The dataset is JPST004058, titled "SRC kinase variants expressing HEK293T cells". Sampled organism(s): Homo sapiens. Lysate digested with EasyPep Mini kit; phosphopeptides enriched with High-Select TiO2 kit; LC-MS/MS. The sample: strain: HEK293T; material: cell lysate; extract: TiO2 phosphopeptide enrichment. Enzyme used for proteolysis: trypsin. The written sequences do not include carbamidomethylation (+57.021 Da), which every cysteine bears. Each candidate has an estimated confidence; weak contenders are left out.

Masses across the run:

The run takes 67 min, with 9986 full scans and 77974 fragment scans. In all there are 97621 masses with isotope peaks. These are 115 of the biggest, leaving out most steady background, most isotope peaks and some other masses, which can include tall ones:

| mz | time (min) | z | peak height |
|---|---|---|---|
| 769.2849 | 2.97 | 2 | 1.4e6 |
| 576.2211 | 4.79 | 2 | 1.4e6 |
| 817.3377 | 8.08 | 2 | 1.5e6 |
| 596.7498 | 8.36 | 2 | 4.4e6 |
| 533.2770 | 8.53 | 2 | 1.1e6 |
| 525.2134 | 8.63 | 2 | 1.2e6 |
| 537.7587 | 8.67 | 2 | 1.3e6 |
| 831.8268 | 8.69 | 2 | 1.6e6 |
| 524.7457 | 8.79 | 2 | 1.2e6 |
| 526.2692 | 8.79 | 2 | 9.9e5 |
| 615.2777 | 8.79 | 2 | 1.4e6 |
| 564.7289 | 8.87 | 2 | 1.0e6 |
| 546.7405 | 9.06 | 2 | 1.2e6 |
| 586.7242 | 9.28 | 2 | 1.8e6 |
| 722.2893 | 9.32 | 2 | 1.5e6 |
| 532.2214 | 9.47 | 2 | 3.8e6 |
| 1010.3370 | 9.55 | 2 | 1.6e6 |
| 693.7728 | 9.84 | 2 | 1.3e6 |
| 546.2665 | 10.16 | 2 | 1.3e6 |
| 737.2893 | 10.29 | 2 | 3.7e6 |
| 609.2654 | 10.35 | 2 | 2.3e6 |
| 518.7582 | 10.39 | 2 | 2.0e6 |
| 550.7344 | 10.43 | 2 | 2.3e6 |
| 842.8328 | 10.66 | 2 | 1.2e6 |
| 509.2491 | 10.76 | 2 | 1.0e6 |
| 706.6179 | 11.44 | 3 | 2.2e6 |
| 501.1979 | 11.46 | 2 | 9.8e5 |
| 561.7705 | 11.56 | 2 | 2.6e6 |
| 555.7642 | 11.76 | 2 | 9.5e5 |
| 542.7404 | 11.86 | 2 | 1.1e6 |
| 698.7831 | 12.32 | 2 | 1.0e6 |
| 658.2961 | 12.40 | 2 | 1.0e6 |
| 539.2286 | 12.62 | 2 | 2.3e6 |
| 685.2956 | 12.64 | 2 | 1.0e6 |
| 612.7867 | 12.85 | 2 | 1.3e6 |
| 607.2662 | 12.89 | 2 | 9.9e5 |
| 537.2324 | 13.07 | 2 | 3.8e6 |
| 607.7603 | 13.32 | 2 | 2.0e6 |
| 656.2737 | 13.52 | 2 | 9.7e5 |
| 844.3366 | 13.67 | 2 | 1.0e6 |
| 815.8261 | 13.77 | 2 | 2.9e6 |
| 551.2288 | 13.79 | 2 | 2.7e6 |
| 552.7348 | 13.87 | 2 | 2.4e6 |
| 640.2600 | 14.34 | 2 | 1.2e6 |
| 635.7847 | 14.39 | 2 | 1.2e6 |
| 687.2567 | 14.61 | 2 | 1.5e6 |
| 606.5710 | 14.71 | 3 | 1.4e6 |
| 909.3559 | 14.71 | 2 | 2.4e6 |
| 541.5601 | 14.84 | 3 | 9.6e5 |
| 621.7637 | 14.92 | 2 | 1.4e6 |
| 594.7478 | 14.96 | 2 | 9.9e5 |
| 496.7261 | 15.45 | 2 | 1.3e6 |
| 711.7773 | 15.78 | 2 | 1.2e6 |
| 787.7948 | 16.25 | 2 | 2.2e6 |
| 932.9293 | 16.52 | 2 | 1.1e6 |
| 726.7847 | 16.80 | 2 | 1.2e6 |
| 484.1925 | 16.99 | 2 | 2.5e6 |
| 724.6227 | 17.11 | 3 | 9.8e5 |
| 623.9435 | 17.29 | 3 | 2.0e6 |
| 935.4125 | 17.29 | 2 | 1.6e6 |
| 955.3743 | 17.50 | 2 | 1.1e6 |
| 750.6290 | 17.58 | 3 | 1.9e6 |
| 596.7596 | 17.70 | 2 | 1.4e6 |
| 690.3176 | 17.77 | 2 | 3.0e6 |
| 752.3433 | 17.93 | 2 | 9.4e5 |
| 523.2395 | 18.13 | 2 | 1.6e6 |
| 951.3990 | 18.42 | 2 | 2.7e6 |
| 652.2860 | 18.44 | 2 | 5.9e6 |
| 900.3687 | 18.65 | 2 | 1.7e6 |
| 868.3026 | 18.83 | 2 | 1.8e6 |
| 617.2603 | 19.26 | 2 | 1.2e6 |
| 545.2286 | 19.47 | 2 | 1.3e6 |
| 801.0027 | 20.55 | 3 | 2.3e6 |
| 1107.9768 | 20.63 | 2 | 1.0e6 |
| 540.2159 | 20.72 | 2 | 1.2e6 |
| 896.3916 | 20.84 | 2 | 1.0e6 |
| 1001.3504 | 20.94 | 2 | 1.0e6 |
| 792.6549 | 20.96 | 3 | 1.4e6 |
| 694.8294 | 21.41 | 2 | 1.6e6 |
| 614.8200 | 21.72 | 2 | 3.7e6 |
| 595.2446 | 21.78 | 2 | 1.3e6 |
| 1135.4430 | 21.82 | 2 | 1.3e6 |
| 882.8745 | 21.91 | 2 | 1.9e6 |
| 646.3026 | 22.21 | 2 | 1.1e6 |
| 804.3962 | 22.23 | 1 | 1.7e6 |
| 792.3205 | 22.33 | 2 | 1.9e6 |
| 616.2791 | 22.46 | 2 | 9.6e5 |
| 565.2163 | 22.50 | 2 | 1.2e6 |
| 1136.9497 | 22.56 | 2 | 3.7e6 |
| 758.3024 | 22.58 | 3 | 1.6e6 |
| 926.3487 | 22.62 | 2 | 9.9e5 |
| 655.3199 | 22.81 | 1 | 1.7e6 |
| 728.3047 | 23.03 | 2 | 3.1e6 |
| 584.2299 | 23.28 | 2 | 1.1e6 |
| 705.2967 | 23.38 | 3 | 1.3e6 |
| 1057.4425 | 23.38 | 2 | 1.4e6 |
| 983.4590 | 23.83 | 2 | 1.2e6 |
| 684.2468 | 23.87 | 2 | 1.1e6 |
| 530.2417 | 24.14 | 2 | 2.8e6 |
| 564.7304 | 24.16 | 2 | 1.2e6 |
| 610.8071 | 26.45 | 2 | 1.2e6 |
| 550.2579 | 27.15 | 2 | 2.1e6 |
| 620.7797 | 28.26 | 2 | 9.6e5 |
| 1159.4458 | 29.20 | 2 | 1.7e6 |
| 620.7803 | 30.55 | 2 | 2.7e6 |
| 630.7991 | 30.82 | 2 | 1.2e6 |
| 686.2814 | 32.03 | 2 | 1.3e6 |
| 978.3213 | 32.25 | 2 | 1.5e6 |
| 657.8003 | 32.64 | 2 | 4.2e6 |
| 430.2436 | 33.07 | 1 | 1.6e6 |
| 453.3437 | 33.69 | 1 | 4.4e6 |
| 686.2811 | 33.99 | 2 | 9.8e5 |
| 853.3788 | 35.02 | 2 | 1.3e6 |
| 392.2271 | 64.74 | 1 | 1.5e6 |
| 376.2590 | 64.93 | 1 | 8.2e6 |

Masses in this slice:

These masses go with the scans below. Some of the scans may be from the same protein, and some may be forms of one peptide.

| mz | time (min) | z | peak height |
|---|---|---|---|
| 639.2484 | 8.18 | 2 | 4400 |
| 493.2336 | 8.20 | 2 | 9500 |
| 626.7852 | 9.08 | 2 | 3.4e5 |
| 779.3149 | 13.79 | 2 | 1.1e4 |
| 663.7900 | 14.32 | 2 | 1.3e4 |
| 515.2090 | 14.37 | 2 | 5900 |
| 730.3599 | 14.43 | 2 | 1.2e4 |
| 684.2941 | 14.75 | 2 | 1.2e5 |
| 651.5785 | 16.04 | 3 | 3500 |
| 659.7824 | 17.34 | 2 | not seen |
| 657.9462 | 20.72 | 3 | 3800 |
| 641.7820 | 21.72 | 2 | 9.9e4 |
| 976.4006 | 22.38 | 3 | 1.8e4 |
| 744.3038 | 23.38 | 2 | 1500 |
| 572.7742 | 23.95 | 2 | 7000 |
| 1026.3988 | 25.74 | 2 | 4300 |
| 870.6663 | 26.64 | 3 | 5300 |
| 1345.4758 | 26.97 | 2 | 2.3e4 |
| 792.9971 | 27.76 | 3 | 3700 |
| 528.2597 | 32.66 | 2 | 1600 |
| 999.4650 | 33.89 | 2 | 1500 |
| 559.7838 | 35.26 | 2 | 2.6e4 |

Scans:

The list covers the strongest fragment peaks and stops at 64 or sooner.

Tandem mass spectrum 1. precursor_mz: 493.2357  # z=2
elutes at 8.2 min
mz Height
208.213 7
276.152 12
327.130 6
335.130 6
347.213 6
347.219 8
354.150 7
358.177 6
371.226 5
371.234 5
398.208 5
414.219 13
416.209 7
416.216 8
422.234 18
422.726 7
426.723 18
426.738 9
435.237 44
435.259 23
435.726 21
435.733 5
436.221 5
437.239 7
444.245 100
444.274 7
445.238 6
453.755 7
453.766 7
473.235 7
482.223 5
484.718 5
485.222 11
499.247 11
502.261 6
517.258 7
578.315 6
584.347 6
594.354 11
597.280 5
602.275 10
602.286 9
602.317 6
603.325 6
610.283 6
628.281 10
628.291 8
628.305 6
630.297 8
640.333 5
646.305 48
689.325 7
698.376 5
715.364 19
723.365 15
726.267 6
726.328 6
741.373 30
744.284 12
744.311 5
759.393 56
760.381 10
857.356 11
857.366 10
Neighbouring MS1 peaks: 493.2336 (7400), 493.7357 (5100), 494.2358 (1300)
Best match: KIETS[Phospho]AEK
Probability: 0.85
Not ruled out: KIET[Phospho]SAEK (confidence 0.15)
Same sequence; the site is what is uncertain.
Protein: Tetratricopeptide repeat protein 14 (TTC14, Q96N46)
Marked peaks for the leading candidate:
444.245  precursor-98^2
759.393  y7-98
646.305  y6-98
741.373  b7-98
276.152  y2
744.284  y6
857.366  y7
416.216  y4-98
517.258  y5-98
726.267  y6-18
484.718  precursor-17^2
371.226  b3

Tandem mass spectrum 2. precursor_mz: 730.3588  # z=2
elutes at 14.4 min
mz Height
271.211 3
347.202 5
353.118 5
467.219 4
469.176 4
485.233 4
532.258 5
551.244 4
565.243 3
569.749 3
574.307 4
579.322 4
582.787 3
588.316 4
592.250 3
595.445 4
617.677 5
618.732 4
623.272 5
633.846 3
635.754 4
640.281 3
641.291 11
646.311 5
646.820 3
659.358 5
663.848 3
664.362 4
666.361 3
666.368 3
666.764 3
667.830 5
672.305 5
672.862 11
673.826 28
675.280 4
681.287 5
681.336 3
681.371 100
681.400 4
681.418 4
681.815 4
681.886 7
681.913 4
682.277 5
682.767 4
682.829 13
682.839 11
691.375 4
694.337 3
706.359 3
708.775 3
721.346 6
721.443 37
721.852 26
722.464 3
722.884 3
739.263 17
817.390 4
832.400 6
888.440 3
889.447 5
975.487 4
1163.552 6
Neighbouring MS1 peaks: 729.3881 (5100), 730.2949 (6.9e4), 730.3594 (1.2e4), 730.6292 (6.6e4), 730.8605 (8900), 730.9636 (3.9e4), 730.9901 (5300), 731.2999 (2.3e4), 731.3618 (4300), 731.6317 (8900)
Best match: APQTSSS[Phospho]PPPVRR
Probability: 0.90
Not ruled out: none found
Protein: Serine/arginine repetitive matrix protein 1 (SRRM1, Q8IYB3)
Marked peaks:
681.371  precursor-98^2
721.443  y6
739.263  b7
641.291  b7-98
721.346  precursor-18^2
1163.552  y10
646.311  y11^2
485.233  b5
467.219  b5-18
888.440  y7

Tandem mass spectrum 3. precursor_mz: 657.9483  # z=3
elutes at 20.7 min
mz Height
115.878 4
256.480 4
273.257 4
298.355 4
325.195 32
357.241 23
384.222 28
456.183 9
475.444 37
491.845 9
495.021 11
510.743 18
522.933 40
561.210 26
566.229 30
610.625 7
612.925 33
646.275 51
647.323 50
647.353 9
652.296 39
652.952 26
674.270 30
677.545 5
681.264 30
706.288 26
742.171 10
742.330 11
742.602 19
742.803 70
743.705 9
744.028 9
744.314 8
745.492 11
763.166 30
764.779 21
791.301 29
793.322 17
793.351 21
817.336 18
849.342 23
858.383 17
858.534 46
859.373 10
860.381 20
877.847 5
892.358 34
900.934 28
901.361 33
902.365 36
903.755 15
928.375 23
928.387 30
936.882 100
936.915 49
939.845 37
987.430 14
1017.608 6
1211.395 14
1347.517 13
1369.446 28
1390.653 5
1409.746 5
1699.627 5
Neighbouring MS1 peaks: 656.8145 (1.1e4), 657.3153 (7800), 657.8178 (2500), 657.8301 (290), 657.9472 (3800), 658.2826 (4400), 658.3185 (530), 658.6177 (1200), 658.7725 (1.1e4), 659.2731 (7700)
Best match: VASETHSEGSEY[Phospho]EELPK
Probability: 0.90
Not ruled out: none found
Protein: Protein PRRC2B (PRRC2B, Q5JSZ5)
Marked peaks:
936.882  y16^2
742.803  y12^2
892.358  y15-18^2
901.361  y15^2
566.229  y9^2
674.270  y11^2
849.342  y14-17^2
928.375  y16-17^2
793.322  y13^2
1347.517  y11

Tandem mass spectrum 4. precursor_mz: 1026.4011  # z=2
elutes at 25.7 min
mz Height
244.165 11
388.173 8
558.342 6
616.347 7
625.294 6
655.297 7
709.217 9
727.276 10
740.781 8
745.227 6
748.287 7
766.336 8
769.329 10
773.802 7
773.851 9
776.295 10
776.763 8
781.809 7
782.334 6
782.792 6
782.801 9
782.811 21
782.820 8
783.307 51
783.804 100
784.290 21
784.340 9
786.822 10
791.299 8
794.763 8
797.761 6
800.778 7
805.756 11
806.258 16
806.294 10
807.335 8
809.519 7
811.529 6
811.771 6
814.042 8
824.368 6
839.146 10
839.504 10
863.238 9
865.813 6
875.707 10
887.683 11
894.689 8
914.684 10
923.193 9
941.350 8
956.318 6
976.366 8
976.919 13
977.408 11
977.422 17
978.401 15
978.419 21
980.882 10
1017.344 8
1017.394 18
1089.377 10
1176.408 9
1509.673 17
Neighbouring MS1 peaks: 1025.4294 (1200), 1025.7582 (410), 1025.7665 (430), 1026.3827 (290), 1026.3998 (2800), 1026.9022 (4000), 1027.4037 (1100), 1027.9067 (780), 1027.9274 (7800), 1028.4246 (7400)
Best match: VASETHS[Phospho]EGSEY[Phospho]EELPK
Probability: 0.45
Not ruled out: VASETHS[Phospho]EGS[Phospho]EYEELPK (confidence 0.25); VASETHSEGS[Phospho]EY[Phospho]EELPK (confidence 0.15)
Same sequence; the site is what is uncertain.
Protein: Protein PRRC2B (PRRC2B, Q5JSZ5)
Marked peaks for the leading candidate:
1017.394  precursor-18^2
244.165  y2
977.408  precursor-98^2
1176.408  b11-18
941.350  y15^2
782.792  y12^2
625.294  b6

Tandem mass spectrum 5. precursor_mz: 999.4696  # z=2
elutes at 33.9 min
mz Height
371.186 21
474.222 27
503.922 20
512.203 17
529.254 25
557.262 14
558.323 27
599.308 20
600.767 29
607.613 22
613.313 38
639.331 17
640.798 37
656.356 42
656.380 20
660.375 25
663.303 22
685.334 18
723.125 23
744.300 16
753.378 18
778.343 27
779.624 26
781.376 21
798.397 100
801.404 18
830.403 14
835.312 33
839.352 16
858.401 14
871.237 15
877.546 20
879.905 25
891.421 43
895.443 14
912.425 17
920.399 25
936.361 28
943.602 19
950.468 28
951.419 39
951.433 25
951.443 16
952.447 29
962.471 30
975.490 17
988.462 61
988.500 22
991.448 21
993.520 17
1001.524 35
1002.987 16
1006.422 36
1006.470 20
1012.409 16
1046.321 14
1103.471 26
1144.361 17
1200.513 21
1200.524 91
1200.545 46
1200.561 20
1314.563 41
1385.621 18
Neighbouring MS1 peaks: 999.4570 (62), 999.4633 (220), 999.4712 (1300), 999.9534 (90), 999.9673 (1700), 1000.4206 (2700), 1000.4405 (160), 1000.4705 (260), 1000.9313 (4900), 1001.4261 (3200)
Best match: LQELEANPPSDVY[Phospho]LSSR
Probability: 0.80
Not ruled out: none found
Protein: Lysine-specific histone demethylase 1A (KDM1A, O60341), if the peptide is right
Marked peaks:
798.397  b7
1200.524  y10
1314.563  y11
613.313  b5
1006.422  y8
600.767  y10^2
950.468  precursor-98^2
1103.471  y9
371.186  b3
781.376  b7-17
1385.621  y12
975.490  b9-17
895.443  b8

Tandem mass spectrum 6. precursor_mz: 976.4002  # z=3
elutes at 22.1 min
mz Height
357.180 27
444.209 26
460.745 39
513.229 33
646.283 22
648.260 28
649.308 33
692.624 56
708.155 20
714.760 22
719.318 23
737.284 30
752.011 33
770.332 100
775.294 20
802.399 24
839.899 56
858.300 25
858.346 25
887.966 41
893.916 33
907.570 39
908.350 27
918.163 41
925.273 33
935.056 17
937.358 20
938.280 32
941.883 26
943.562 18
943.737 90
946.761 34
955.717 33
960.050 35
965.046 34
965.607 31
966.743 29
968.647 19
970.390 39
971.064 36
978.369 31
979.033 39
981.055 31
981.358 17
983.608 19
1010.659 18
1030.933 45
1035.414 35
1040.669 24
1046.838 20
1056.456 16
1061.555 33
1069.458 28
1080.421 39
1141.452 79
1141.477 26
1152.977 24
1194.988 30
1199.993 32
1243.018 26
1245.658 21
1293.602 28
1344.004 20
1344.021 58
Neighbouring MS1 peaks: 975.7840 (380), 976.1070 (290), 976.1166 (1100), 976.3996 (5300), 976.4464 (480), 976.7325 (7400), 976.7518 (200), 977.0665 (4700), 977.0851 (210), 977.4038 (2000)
Best match: LQDSSDPDTGSEEEGSSRLS[Phospho]PPHS[Phospho]PR
Probability: 0.40
Not ruled out: LQDSSDPDTGSEEEGSS[Phospho]RLSPPHS[Phospho]PR (confidence 0.05); LQDSSDPDTGSEEEGS[Phospho]SRLSPPHS[Phospho]PR (confidence 0.05); LQDSSDPDTGS[Phospho]EEEGSSRLSPPHS[Phospho]PR (confidence 0.05)
Same sequence; the site is what is uncertain.
Protein: Rho guanine nucleotide exchange factor 2 (ARHGEF2, Q92974), if the peptide is right
Marked peaks for the leading candidate:
770.332  y6
943.737  precursor-98^3
1141.452  y20^2
970.390  precursor-18^3
1035.414  y18^2
513.229  b5-18
357.180  b3
444.209  b4
858.346  b8
719.318  y12^2

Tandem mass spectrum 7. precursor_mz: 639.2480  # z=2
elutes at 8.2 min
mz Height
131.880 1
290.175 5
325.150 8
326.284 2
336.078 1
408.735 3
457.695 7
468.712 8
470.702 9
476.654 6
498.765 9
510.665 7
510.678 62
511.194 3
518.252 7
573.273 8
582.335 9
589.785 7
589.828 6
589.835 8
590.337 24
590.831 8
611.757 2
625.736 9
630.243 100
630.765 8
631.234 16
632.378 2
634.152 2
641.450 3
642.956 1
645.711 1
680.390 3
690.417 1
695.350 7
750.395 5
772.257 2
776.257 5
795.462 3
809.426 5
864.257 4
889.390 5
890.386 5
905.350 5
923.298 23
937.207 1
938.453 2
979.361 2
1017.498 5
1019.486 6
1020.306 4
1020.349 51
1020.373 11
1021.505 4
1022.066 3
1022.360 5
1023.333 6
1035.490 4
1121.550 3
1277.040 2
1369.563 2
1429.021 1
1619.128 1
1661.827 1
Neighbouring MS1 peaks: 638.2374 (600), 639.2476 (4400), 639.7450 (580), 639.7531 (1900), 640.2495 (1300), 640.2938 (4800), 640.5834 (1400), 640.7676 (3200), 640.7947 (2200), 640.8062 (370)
Best match: EKPY[Phospho]TCEDR
Probability: 0.75
Not ruled out: none found
Protein: Zinc finger protein 721 (ZNF721, Q8TF20), if the peptide is right
Marked peaks:
630.243  precursor-18^2
510.678  y7^2
1020.349  y7
923.298  y6

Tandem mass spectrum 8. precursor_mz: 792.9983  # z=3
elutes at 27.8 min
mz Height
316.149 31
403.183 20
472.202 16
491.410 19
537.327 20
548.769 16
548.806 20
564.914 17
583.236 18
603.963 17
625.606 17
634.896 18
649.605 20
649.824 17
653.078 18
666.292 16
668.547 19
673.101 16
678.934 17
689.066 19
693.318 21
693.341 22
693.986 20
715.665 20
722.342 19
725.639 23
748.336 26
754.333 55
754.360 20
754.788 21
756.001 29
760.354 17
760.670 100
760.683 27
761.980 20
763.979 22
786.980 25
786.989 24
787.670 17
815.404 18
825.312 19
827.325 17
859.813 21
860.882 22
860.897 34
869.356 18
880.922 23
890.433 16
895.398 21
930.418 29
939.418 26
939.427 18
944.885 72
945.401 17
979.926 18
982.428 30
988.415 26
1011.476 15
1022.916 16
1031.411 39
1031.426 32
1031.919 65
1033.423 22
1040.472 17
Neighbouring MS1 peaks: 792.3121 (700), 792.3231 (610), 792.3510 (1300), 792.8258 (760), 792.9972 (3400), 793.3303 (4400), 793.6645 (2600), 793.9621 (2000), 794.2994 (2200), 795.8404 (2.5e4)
Best match: SDLSSS[Phospho]SGSLSLS[Phospho]HGSSSLEHR
Probability: 0.15
Not ruled out: SDLSSS[Phospho]SGS[Phospho]LSLSHGSSSLEHR (confidence 0.10); SDLSSS[Phospho]SGSLS[Phospho]LSHGSSSLEHR (confidence 0.10); SDLSSSSGSLS[Phospho]LS[Phospho]HGSSSLEHR (confidence 0.10)
Same sequence; the site is what is uncertain.
Protein: Rho guanine nucleotide exchange factor 10 (ARHGEF10, O15013), if the peptide is right
Marked peaks for the leading candidate:
1031.919  y19^2 iso1
1031.411  y19^2
316.149  b3
982.428  y19-98^2
786.989  precursor-18^3
725.639  y20^3
860.882  y16^2
1033.423  b20^2
895.398  y17-98^2
859.813  b17-18^2
403.183  b4
825.312  b16^2
815.404  y7
1022.916  y19-17^2
472.202  b5-18

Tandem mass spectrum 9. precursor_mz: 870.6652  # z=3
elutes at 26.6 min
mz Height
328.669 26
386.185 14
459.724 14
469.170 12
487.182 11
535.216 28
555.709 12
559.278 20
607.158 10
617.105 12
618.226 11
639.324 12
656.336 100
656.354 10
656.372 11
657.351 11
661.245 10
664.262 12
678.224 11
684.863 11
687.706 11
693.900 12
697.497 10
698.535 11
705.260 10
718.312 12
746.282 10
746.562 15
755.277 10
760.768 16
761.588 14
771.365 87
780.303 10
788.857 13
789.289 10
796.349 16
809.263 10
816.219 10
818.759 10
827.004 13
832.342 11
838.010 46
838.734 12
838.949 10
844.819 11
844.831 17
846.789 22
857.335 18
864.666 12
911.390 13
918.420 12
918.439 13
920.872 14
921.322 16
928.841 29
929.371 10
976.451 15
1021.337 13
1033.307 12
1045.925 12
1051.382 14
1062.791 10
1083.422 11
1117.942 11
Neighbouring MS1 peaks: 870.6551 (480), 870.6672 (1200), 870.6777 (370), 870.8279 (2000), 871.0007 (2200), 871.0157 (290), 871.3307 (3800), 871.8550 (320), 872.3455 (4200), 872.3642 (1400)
Best match: NYAGEEEEEGSGSS[Phospho]EGFDPPATDR
Probability: 0.35
Not ruled out: NYAGEEEEEGSGS[Phospho]SEGFDPPATDR (confidence 0.30); NYAGEEEEEGS[Phospho]GSSEGFDPPATDR (confidence 0.25)
Same sequence; the site is what is uncertain.
Protein: Y-box-binding protein 3 (YBX3, P16989)
Marked peaks for the leading candidate:
656.336  y6
771.365  y7
838.010  precursor-98^3
535.216  b5
328.669  y6^2
559.278  y5
844.831  y16^2
459.724  y8^2
386.185  y7^2
1051.382  b9
918.439  y8
864.666  precursor-18^3
664.262  b6
1117.942  y22-98^2
780.303  y15^2

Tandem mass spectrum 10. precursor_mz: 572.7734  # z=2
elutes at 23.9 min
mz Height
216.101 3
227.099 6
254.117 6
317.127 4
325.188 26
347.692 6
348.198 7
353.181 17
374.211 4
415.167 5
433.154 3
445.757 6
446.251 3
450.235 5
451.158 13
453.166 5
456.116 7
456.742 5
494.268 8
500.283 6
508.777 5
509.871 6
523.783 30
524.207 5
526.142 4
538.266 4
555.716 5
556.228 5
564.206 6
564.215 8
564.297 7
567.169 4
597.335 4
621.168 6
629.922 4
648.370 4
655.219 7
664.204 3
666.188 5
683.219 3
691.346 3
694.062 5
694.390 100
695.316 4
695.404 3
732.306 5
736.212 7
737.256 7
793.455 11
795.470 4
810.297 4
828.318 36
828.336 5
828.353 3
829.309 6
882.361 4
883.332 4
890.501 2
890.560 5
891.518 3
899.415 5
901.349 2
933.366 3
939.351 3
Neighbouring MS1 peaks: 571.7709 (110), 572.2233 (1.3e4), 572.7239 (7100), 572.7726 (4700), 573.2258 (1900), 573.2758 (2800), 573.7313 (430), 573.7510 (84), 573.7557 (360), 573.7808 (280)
Best match: SS[Phospho]PVPPVPER
Probability: 0.80
Not ruled out: S[Phospho]SPVPPVPER (confidence 0.20)
Same sequence; the site is what is uncertain.
Protein: Protein FAM83H (FAM83H, Q6ZRV2)
Marked peaks for the leading candidate:
694.390  y6
523.783  precursor-98^2
353.181  b4-98
451.158  b4
793.455  y7
254.117  b3-98
500.283  y4
445.757  y8^2
347.692  y6^2
450.235  b5-98
597.335  y5
433.154  b4-18
890.501  y8

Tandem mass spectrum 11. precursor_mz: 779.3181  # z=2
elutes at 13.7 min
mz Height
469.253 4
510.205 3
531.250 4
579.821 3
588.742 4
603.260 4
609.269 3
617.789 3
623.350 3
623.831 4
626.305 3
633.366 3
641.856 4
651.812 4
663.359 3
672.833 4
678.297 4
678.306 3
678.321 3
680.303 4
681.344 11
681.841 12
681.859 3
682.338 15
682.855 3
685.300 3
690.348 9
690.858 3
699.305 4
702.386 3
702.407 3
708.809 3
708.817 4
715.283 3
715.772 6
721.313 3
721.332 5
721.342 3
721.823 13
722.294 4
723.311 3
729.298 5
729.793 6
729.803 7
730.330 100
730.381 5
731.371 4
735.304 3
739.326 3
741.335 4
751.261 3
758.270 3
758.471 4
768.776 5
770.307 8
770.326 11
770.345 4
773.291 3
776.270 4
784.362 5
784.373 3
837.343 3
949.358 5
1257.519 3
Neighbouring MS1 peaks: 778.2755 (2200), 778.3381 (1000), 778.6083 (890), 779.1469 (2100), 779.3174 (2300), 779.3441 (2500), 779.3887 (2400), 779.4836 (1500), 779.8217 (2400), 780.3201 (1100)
Best match: S[Phospho]RVSVS[Phospho]PGRTS[Phospho]GK
Probability: 0.20
Not ruled out: S[Phospho]RVSVS[Phospho]PGRT[Phospho]SGK (confidence 0.05)
Same sequence; the site is what is uncertain.
Protein: Serine/arginine repetitive matrix protein 1 (SRRM1, Q8IYB3), if the peptide is right
Marked peaks for the leading candidate:
730.330  precursor-98^2
770.307  precursor-18^2
949.358  y8
678.297  b6-98
776.270  b6
609.269  b5
685.300  y6
510.205  b4

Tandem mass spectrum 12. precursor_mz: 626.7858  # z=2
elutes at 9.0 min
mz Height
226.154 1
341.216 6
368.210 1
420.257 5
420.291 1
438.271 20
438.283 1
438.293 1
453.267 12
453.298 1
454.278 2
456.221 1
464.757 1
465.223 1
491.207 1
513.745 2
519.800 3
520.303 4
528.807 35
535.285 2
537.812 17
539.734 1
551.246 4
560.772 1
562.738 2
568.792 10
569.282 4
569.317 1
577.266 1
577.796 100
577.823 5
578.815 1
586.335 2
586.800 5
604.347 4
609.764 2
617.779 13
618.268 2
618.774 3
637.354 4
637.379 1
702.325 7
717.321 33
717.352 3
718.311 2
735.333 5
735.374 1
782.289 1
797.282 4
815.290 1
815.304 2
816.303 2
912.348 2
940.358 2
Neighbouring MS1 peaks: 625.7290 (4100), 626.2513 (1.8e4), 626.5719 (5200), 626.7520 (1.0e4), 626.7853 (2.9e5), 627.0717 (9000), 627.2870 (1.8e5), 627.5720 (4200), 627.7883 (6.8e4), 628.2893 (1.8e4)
Best match: RRAS[Phospho]PS[Phospho]PPPK
Probability: 0.99
Not ruled out: none found
Protein: Serine/arginine repetitive matrix protein 1 (SRRM1, Q8IYB3)
Marked peaks:
577.796  precursor-98^2
717.321  b6-98
438.271  y4
617.779  precursor-18^2
453.267  b4-98
702.325  y6
341.216  y3
604.347  y6-98
797.282  b6-18
551.246  b4
618.774  precursor-17^2 iso1
618.268  precursor-17^2
912.348  b7
940.358  y8
815.290  b6
226.154  y2-18
539.734  y9-18^2
456.221  b8-98^2

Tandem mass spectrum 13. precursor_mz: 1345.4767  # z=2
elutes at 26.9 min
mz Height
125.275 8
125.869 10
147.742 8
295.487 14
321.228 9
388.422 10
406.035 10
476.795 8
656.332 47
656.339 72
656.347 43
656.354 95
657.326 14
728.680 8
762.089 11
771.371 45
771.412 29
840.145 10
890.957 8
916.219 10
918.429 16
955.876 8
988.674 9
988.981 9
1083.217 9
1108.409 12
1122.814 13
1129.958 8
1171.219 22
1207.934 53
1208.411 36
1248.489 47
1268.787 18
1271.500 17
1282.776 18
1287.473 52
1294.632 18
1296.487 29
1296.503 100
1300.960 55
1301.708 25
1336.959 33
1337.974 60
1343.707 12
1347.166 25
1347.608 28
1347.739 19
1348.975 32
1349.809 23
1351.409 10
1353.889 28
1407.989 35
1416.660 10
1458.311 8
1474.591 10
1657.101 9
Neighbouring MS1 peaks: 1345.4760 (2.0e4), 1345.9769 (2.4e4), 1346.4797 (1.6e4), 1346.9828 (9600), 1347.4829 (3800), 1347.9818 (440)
Best match: NYAGEEEEEGSGS[Phospho]S[Phospho]EGFDPPATDR
Probability: 0.25
Not ruled out: NYAGEEEEEGS[Phospho]GSS[Phospho]EGFDPPATDR (confidence 0.25); NY[Phospho]AGEEEEEGSGSS[Phospho]EGFDPPATDR (confidence 0.10)
Same sequence; the site is what is uncertain.
Protein: Y-box-binding protein 3 (YBX3, P16989), if the peptide is right
Marked peaks for the leading candidate:
656.339  y6
771.371  y7
1336.959  precursor-17^2
1296.487  precursor-98^2
1271.500  y11
918.429  y8
1108.409  b10

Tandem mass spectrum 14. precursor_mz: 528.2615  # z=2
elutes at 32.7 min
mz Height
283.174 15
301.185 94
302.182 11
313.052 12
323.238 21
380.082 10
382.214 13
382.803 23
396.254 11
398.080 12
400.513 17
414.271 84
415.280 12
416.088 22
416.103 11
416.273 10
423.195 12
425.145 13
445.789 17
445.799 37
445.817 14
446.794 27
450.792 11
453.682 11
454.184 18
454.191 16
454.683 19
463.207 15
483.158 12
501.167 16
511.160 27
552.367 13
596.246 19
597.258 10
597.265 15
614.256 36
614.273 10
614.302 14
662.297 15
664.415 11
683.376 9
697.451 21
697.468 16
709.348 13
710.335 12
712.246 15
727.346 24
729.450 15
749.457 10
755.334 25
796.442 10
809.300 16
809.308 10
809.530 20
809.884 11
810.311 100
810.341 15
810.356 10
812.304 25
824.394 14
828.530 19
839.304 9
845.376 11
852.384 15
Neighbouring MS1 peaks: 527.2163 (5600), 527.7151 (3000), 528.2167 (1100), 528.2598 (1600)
Best match: Y[Phospho]DGIILPGK
Probability: 0.98
Not ruled out: none found
Protein: Large ribosomal subunit protein uL5 (RPL11, P62913)
Marked peaks:
301.185  y3
414.271  y4
511.160  b4-18
755.334  b6
416.088  b3
697.468  y7
852.384  b7
283.174  y3-18
824.394  a7
398.080  b3-18

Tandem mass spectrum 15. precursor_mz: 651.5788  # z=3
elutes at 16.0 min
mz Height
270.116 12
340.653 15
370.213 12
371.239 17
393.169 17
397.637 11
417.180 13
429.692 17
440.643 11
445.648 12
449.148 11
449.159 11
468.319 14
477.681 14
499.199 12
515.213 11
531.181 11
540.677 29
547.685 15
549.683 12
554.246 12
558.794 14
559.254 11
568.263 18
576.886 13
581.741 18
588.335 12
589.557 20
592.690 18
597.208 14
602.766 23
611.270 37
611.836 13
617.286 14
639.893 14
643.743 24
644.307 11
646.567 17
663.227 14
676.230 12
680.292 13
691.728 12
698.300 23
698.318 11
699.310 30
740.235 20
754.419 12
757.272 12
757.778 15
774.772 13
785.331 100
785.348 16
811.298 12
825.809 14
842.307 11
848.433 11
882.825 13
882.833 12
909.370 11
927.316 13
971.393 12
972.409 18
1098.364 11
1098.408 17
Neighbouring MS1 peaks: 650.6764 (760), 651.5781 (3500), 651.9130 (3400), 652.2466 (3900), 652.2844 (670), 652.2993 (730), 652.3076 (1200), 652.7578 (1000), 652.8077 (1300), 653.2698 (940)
Best match: GMGGHGY[Phospho]GGAGDASSGFHGGH
Probability: 0.99
Not ruled out: none found
Protein: Heterogeneous nuclear ribonucleoprotein H3 (HNRNPH3, P31942)
Marked peaks:
785.331  y8
611.270  y6
698.300  y7
740.235  b7
393.169  y8^2
757.778  y16^2 iso1
340.653  y7-18^2
825.809  y17^2
680.292  y7-18
882.833  y19^2
757.272  y16^2
270.116  y3
554.246  y5
971.393  y10
842.307  b18^2

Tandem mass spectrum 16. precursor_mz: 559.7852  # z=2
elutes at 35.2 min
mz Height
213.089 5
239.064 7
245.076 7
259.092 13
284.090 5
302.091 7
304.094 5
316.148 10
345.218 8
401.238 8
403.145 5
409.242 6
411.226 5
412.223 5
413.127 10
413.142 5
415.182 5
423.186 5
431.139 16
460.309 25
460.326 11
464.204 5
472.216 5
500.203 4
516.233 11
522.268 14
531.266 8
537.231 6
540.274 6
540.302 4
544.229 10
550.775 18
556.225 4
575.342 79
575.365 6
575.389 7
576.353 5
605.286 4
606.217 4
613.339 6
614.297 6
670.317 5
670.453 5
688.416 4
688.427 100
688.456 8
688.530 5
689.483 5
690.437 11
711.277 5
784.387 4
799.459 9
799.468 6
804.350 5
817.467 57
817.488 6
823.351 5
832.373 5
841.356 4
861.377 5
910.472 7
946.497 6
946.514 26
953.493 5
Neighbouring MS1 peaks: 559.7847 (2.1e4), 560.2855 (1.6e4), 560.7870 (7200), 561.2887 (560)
Best match: GDEELDSLIK
Probability: 0.99
Not ruled out: none found
Protein: Histone H2A.Z (H2AZ1, P0C0S5) (or a close relative)
Marked peaks:
688.427  y6
575.342  y5
817.467  y7
946.514  y8
460.309  y4
550.775  precursor-18^2
431.139  b4
522.268  y9-18^2
259.092  internal EE
516.233  a5
316.148  internal LDS
544.229  b5
413.127  b4-18
799.459  y7-18
531.266  y9^2
245.076  internal DE
409.242  y7^2
403.145  a4
284.090  b3-18
841.356  b8-18

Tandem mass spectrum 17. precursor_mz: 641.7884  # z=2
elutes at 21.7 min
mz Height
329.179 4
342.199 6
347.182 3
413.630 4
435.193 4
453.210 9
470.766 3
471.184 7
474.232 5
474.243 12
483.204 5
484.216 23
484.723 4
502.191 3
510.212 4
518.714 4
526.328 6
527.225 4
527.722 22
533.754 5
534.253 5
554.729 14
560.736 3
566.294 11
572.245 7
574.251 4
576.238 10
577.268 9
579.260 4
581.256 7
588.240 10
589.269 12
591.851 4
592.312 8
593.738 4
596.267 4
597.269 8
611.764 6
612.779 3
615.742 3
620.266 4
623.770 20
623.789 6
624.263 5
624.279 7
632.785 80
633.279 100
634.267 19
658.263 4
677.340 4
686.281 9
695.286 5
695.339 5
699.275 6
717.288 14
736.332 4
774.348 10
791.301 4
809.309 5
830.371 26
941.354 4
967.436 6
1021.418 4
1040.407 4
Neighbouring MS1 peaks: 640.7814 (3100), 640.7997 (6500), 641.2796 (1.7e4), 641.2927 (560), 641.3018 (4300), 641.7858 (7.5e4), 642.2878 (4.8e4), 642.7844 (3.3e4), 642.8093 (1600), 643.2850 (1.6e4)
Best match: ESVHLETY[Phospho]PK
Probability: 0.99
Not ruled out: none found
Protein: Paired amphipathic helix protein Sin3a (SIN3A, Q96ST3)
Marked peaks:
633.279  precursor-17^2
632.785  precursor-18^2
830.371  y6
484.216  y7^2
717.288  y5
566.294  b5
588.240  y4
577.268  y9^2
453.210  b4
699.275  y5-18
967.436  y7
534.253  y8^2 iso1
533.754  y8^2
695.339  b6
1021.418  b8-18
435.193  b4-18

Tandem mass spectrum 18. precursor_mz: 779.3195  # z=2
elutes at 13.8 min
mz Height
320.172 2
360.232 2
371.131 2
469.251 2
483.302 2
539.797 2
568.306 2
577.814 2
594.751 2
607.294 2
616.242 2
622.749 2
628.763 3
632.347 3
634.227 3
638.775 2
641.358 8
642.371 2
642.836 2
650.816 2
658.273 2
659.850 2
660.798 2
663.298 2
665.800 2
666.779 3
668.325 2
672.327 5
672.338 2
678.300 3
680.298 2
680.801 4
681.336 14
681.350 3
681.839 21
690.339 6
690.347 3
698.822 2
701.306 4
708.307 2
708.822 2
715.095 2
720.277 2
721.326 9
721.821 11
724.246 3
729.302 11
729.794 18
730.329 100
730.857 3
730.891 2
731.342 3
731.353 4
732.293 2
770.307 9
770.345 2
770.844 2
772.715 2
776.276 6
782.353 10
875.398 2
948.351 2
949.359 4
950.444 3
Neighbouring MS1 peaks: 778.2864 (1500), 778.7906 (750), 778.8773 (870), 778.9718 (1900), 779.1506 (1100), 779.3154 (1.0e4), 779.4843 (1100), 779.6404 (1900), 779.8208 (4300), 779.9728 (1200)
Best match: S[Phospho]RVSVS[Phospho]PGRTS[Phospho]GK
Probability: 0.45
Not ruled out: SRVS[Phospho]VS[Phospho]PGRTS[Phospho]GK (confidence 0.10); S[Phospho]RVSVS[Phospho]PGRT[Phospho]SGK (confidence 0.05)
Same sequence; the site is what is uncertain.
Protein: Serine/arginine repetitive matrix protein 1 (SRRM1, Q8IYB3), if the peptide is right
Marked peaks for the leading candidate:
730.329  precursor-98^2
782.353  y7
770.307  precursor-18^2
776.276  b6
949.359  y8
628.763  b11-98^2
950.444  y9-98
678.300  b6-98
371.131  y3

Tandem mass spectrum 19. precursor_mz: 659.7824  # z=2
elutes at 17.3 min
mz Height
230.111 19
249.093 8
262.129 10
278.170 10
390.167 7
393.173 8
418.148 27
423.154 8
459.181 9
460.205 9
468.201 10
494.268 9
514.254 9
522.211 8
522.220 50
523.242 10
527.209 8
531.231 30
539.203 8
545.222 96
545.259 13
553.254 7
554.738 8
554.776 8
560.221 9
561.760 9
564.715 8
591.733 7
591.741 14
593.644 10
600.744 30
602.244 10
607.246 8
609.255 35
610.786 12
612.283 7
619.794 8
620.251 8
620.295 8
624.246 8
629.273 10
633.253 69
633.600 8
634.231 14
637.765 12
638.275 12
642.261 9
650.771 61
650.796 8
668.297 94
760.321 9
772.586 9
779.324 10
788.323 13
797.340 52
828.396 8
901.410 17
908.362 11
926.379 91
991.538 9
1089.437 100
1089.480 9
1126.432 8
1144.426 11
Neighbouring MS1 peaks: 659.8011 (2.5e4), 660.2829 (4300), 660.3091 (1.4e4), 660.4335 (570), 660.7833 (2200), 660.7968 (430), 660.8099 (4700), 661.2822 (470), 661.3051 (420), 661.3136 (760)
Best match: TQYEEHIY[Phospho]R
Probability: 0.99
Not ruled out: none found
Protein: Paired amphipathic helix protein Sin3a (SIN3A, Q96ST3)
Marked peaks:
1089.437  y7
545.222  y7^2
668.297  y4
926.379  y6
633.253  b5-18
650.771  precursor-18^2
797.340  y5
522.220  b4
609.255  y8^2
531.231  y3
600.744  y8-17^2
418.148  y2
230.111  b2
901.410  b7
634.231  b5-17
788.323  b6
610.786  precursor-98^2
908.362  y6-18
1144.426  b8
779.324  y5-18
760.321  a6
393.173  b3
1126.432  b8-18
390.167  y5-18^2

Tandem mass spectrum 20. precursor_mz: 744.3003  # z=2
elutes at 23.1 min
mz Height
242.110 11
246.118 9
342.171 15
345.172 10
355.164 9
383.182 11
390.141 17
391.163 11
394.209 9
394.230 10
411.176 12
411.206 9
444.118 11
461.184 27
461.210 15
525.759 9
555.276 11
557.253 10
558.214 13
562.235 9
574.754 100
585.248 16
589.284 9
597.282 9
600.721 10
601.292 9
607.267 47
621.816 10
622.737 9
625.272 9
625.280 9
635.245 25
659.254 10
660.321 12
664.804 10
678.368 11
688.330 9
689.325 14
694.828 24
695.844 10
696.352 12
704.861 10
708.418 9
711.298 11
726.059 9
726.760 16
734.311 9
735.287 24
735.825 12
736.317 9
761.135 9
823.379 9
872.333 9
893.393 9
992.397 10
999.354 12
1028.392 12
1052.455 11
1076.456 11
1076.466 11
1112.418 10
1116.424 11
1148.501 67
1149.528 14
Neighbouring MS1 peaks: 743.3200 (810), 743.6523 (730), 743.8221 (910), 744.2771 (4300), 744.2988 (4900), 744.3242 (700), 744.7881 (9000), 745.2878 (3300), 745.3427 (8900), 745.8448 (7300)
Best match: TAAESSLY[Phospho]SCYR
Probability: 0.80
Not ruled out: TAAESS[Phospho]LYSCYR (confidence 0.05)
Same sequence; the site is what is uncertain.
Protein: Ganglioside-induced differentiation-associated protein 2 (GDAP2, Q9NXN4)
Marked peaks for the leading candidate:
735.287  precursor-18^2
585.248  y4
558.214  y8^2
660.321  b7
1028.392  y7
355.164  b4-18
622.737  y9^2

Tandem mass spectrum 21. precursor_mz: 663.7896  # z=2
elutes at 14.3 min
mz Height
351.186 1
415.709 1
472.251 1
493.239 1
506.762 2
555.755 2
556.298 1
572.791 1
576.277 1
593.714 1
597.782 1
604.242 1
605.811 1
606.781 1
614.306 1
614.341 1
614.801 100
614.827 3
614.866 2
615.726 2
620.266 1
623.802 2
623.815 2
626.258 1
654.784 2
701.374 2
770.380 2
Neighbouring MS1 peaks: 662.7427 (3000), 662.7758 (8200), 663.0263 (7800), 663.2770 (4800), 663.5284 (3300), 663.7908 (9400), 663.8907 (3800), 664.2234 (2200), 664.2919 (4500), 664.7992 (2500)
Best match: SES[Phospho]LESPRGER
Probability: 0.98
Not ruled out: none found
Protein: Rho guanine nucleotide exchange factor 2 (ARHGEF2, Q92974)
Marked peaks:
614.801  precursor-98^2
555.755  y9^2
506.762  y9-98^2
654.784  precursor-18^2
701.374  y6
614.341  y5
472.251  y8^2
415.709  y7^2
351.186  y6^2
620.266  y10^2

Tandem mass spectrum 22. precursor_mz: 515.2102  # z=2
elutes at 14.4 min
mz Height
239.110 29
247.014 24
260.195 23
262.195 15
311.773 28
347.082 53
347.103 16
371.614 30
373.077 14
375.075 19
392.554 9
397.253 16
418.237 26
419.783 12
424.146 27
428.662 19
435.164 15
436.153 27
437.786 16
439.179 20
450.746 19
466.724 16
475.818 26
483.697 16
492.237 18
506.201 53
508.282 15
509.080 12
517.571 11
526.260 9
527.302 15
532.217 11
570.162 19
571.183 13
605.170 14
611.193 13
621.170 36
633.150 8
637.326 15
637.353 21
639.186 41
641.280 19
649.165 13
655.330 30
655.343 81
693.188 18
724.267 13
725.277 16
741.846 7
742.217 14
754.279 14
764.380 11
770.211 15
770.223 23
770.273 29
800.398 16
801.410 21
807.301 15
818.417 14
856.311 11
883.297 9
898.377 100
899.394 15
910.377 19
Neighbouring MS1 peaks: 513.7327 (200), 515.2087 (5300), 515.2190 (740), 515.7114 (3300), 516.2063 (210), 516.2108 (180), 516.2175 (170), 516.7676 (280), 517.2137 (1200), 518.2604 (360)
Best match: MY[Phospho]EEHLK
Probability: 0.99
Not ruled out: none found
Protein: Enhancer of rudimentary homolog (ERH, P84090)
Marked peaks:
898.377  y6
655.343  y5
506.201  precursor-18^2
347.082  a2
770.223  b5
260.195  y2
375.075  b2
397.253  y3
637.326  y5-18
508.282  y4-18
742.217  a5
883.297  b6
633.150  b4

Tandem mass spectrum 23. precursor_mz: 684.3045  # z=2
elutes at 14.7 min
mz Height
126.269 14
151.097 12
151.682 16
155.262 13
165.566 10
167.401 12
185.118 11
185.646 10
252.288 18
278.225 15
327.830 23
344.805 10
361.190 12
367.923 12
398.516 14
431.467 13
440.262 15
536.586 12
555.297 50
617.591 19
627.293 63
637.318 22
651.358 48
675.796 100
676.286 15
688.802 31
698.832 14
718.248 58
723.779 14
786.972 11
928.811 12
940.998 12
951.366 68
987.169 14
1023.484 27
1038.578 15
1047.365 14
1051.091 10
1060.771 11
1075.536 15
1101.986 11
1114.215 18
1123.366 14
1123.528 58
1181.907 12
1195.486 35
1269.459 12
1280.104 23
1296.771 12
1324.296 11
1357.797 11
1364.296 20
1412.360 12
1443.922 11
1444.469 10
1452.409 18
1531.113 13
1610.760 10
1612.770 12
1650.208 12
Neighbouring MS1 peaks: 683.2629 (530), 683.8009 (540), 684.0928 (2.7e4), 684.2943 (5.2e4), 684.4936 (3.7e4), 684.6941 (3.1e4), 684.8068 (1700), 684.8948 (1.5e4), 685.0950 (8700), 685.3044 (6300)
Best match: DETY[Phospho]KPHLER
Probability: 0.85
Not ruled out: none found
Protein: E3 ubiquitin-protein ligase ZFP91 (ZFP91, Q96JP5)
Marked peaks:
675.796  precursor-17^2
951.366  b7
1123.528  y8
651.358  y5

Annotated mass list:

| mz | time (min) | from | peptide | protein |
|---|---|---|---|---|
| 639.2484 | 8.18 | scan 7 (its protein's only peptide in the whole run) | EKPY[Phospho]TCEDR (uncertain) | ZNF721, if the peptide is right (rests on one peptide) |
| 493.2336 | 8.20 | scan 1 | KIETS[Phospho]AEK (site uncertain) | TTC14 |
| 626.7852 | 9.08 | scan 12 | RRAS[Phospho]PS[Phospho]PPPK | SRRM1 |
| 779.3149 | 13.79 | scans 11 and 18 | S[Phospho]RVSVS[Phospho]PGRTS[Phospho]GK (only a guess) | SRRM1, if the peptide is right |
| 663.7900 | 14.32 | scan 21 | SES[Phospho]LESPRGER | ARHGEF2 |
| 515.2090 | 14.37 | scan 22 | MY[Phospho]EEHLK | ERH |
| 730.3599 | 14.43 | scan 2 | APQTSSS[Phospho]PPPVRR | SRRM1 |
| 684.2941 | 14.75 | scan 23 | DETY[Phospho]KPHLER | ZFP91 |
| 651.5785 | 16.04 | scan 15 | GMGGHGY[Phospho]GGAGDASSGFHGGH | HNRNPH3 |
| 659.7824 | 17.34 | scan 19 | TQYEEHIY[Phospho]R | SIN3A |
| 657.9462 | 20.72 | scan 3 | VASETHSEGSEY[Phospho]EELPK | PRRC2B |
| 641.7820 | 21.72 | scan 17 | ESVHLETY[Phospho]PK | SIN3A |
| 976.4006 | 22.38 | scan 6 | LQDSSDPDTGSEEEGSSRLS[Phospho]PPHS[Phospho]PR (only a guess) | ARHGEF2, if the peptide is right |
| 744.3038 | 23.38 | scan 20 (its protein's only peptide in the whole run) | TAAESSLY[Phospho]SCYR (site uncertain) | GDAP2 (rests on one peptide) |
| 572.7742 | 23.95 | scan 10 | SS[Phospho]PVPPVPER (site uncertain) | FAM83H |
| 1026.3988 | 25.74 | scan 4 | VASETHS[Phospho]EGSEY[Phospho]EELPK (site uncertain) | PRRC2B |
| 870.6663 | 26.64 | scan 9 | NYAGEEEEEGSGSS[Phospho]EGFDPPATDR (site uncertain) | YBX3 |
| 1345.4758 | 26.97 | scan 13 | NYAGEEEEEGSGS[Phospho]S[Phospho]EGFDPPATDR (only a guess) | YBX3, if the peptide is right |
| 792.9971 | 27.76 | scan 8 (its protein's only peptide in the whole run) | SDLSSS[Phospho]SGSLSLS[Phospho]HGSSSLEHR (only a guess) | ARHGEF10, if the peptide is right (rests on one peptide) |
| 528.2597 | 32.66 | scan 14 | Y[Phospho]DGIILPGK | RPL11 |
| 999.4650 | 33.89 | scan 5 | LQELEANPPSDVY[Phospho]LSSR (uncertain) | KDM1A, if the peptide is right |
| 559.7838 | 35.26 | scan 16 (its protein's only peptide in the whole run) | GDEELDSLIK | H2AZ1 (or a close relative) (rests on one peptide) |

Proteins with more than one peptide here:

- Scans 2 and 12: 2 peptides of Serine/arginine repetitive matrix protein 1 (SRRM1, Q8IYB3). These scans cover residues 623-632 and 690-702 of its 904 residues. Scans 11 and 18 may belong here too.
- Scans 17 and 19: 2 peptides of Paired amphipathic helix protein Sin3a (SIN3A, Q96ST3). These scans cover residues 526-535 and 603-611 of its 1273 residues.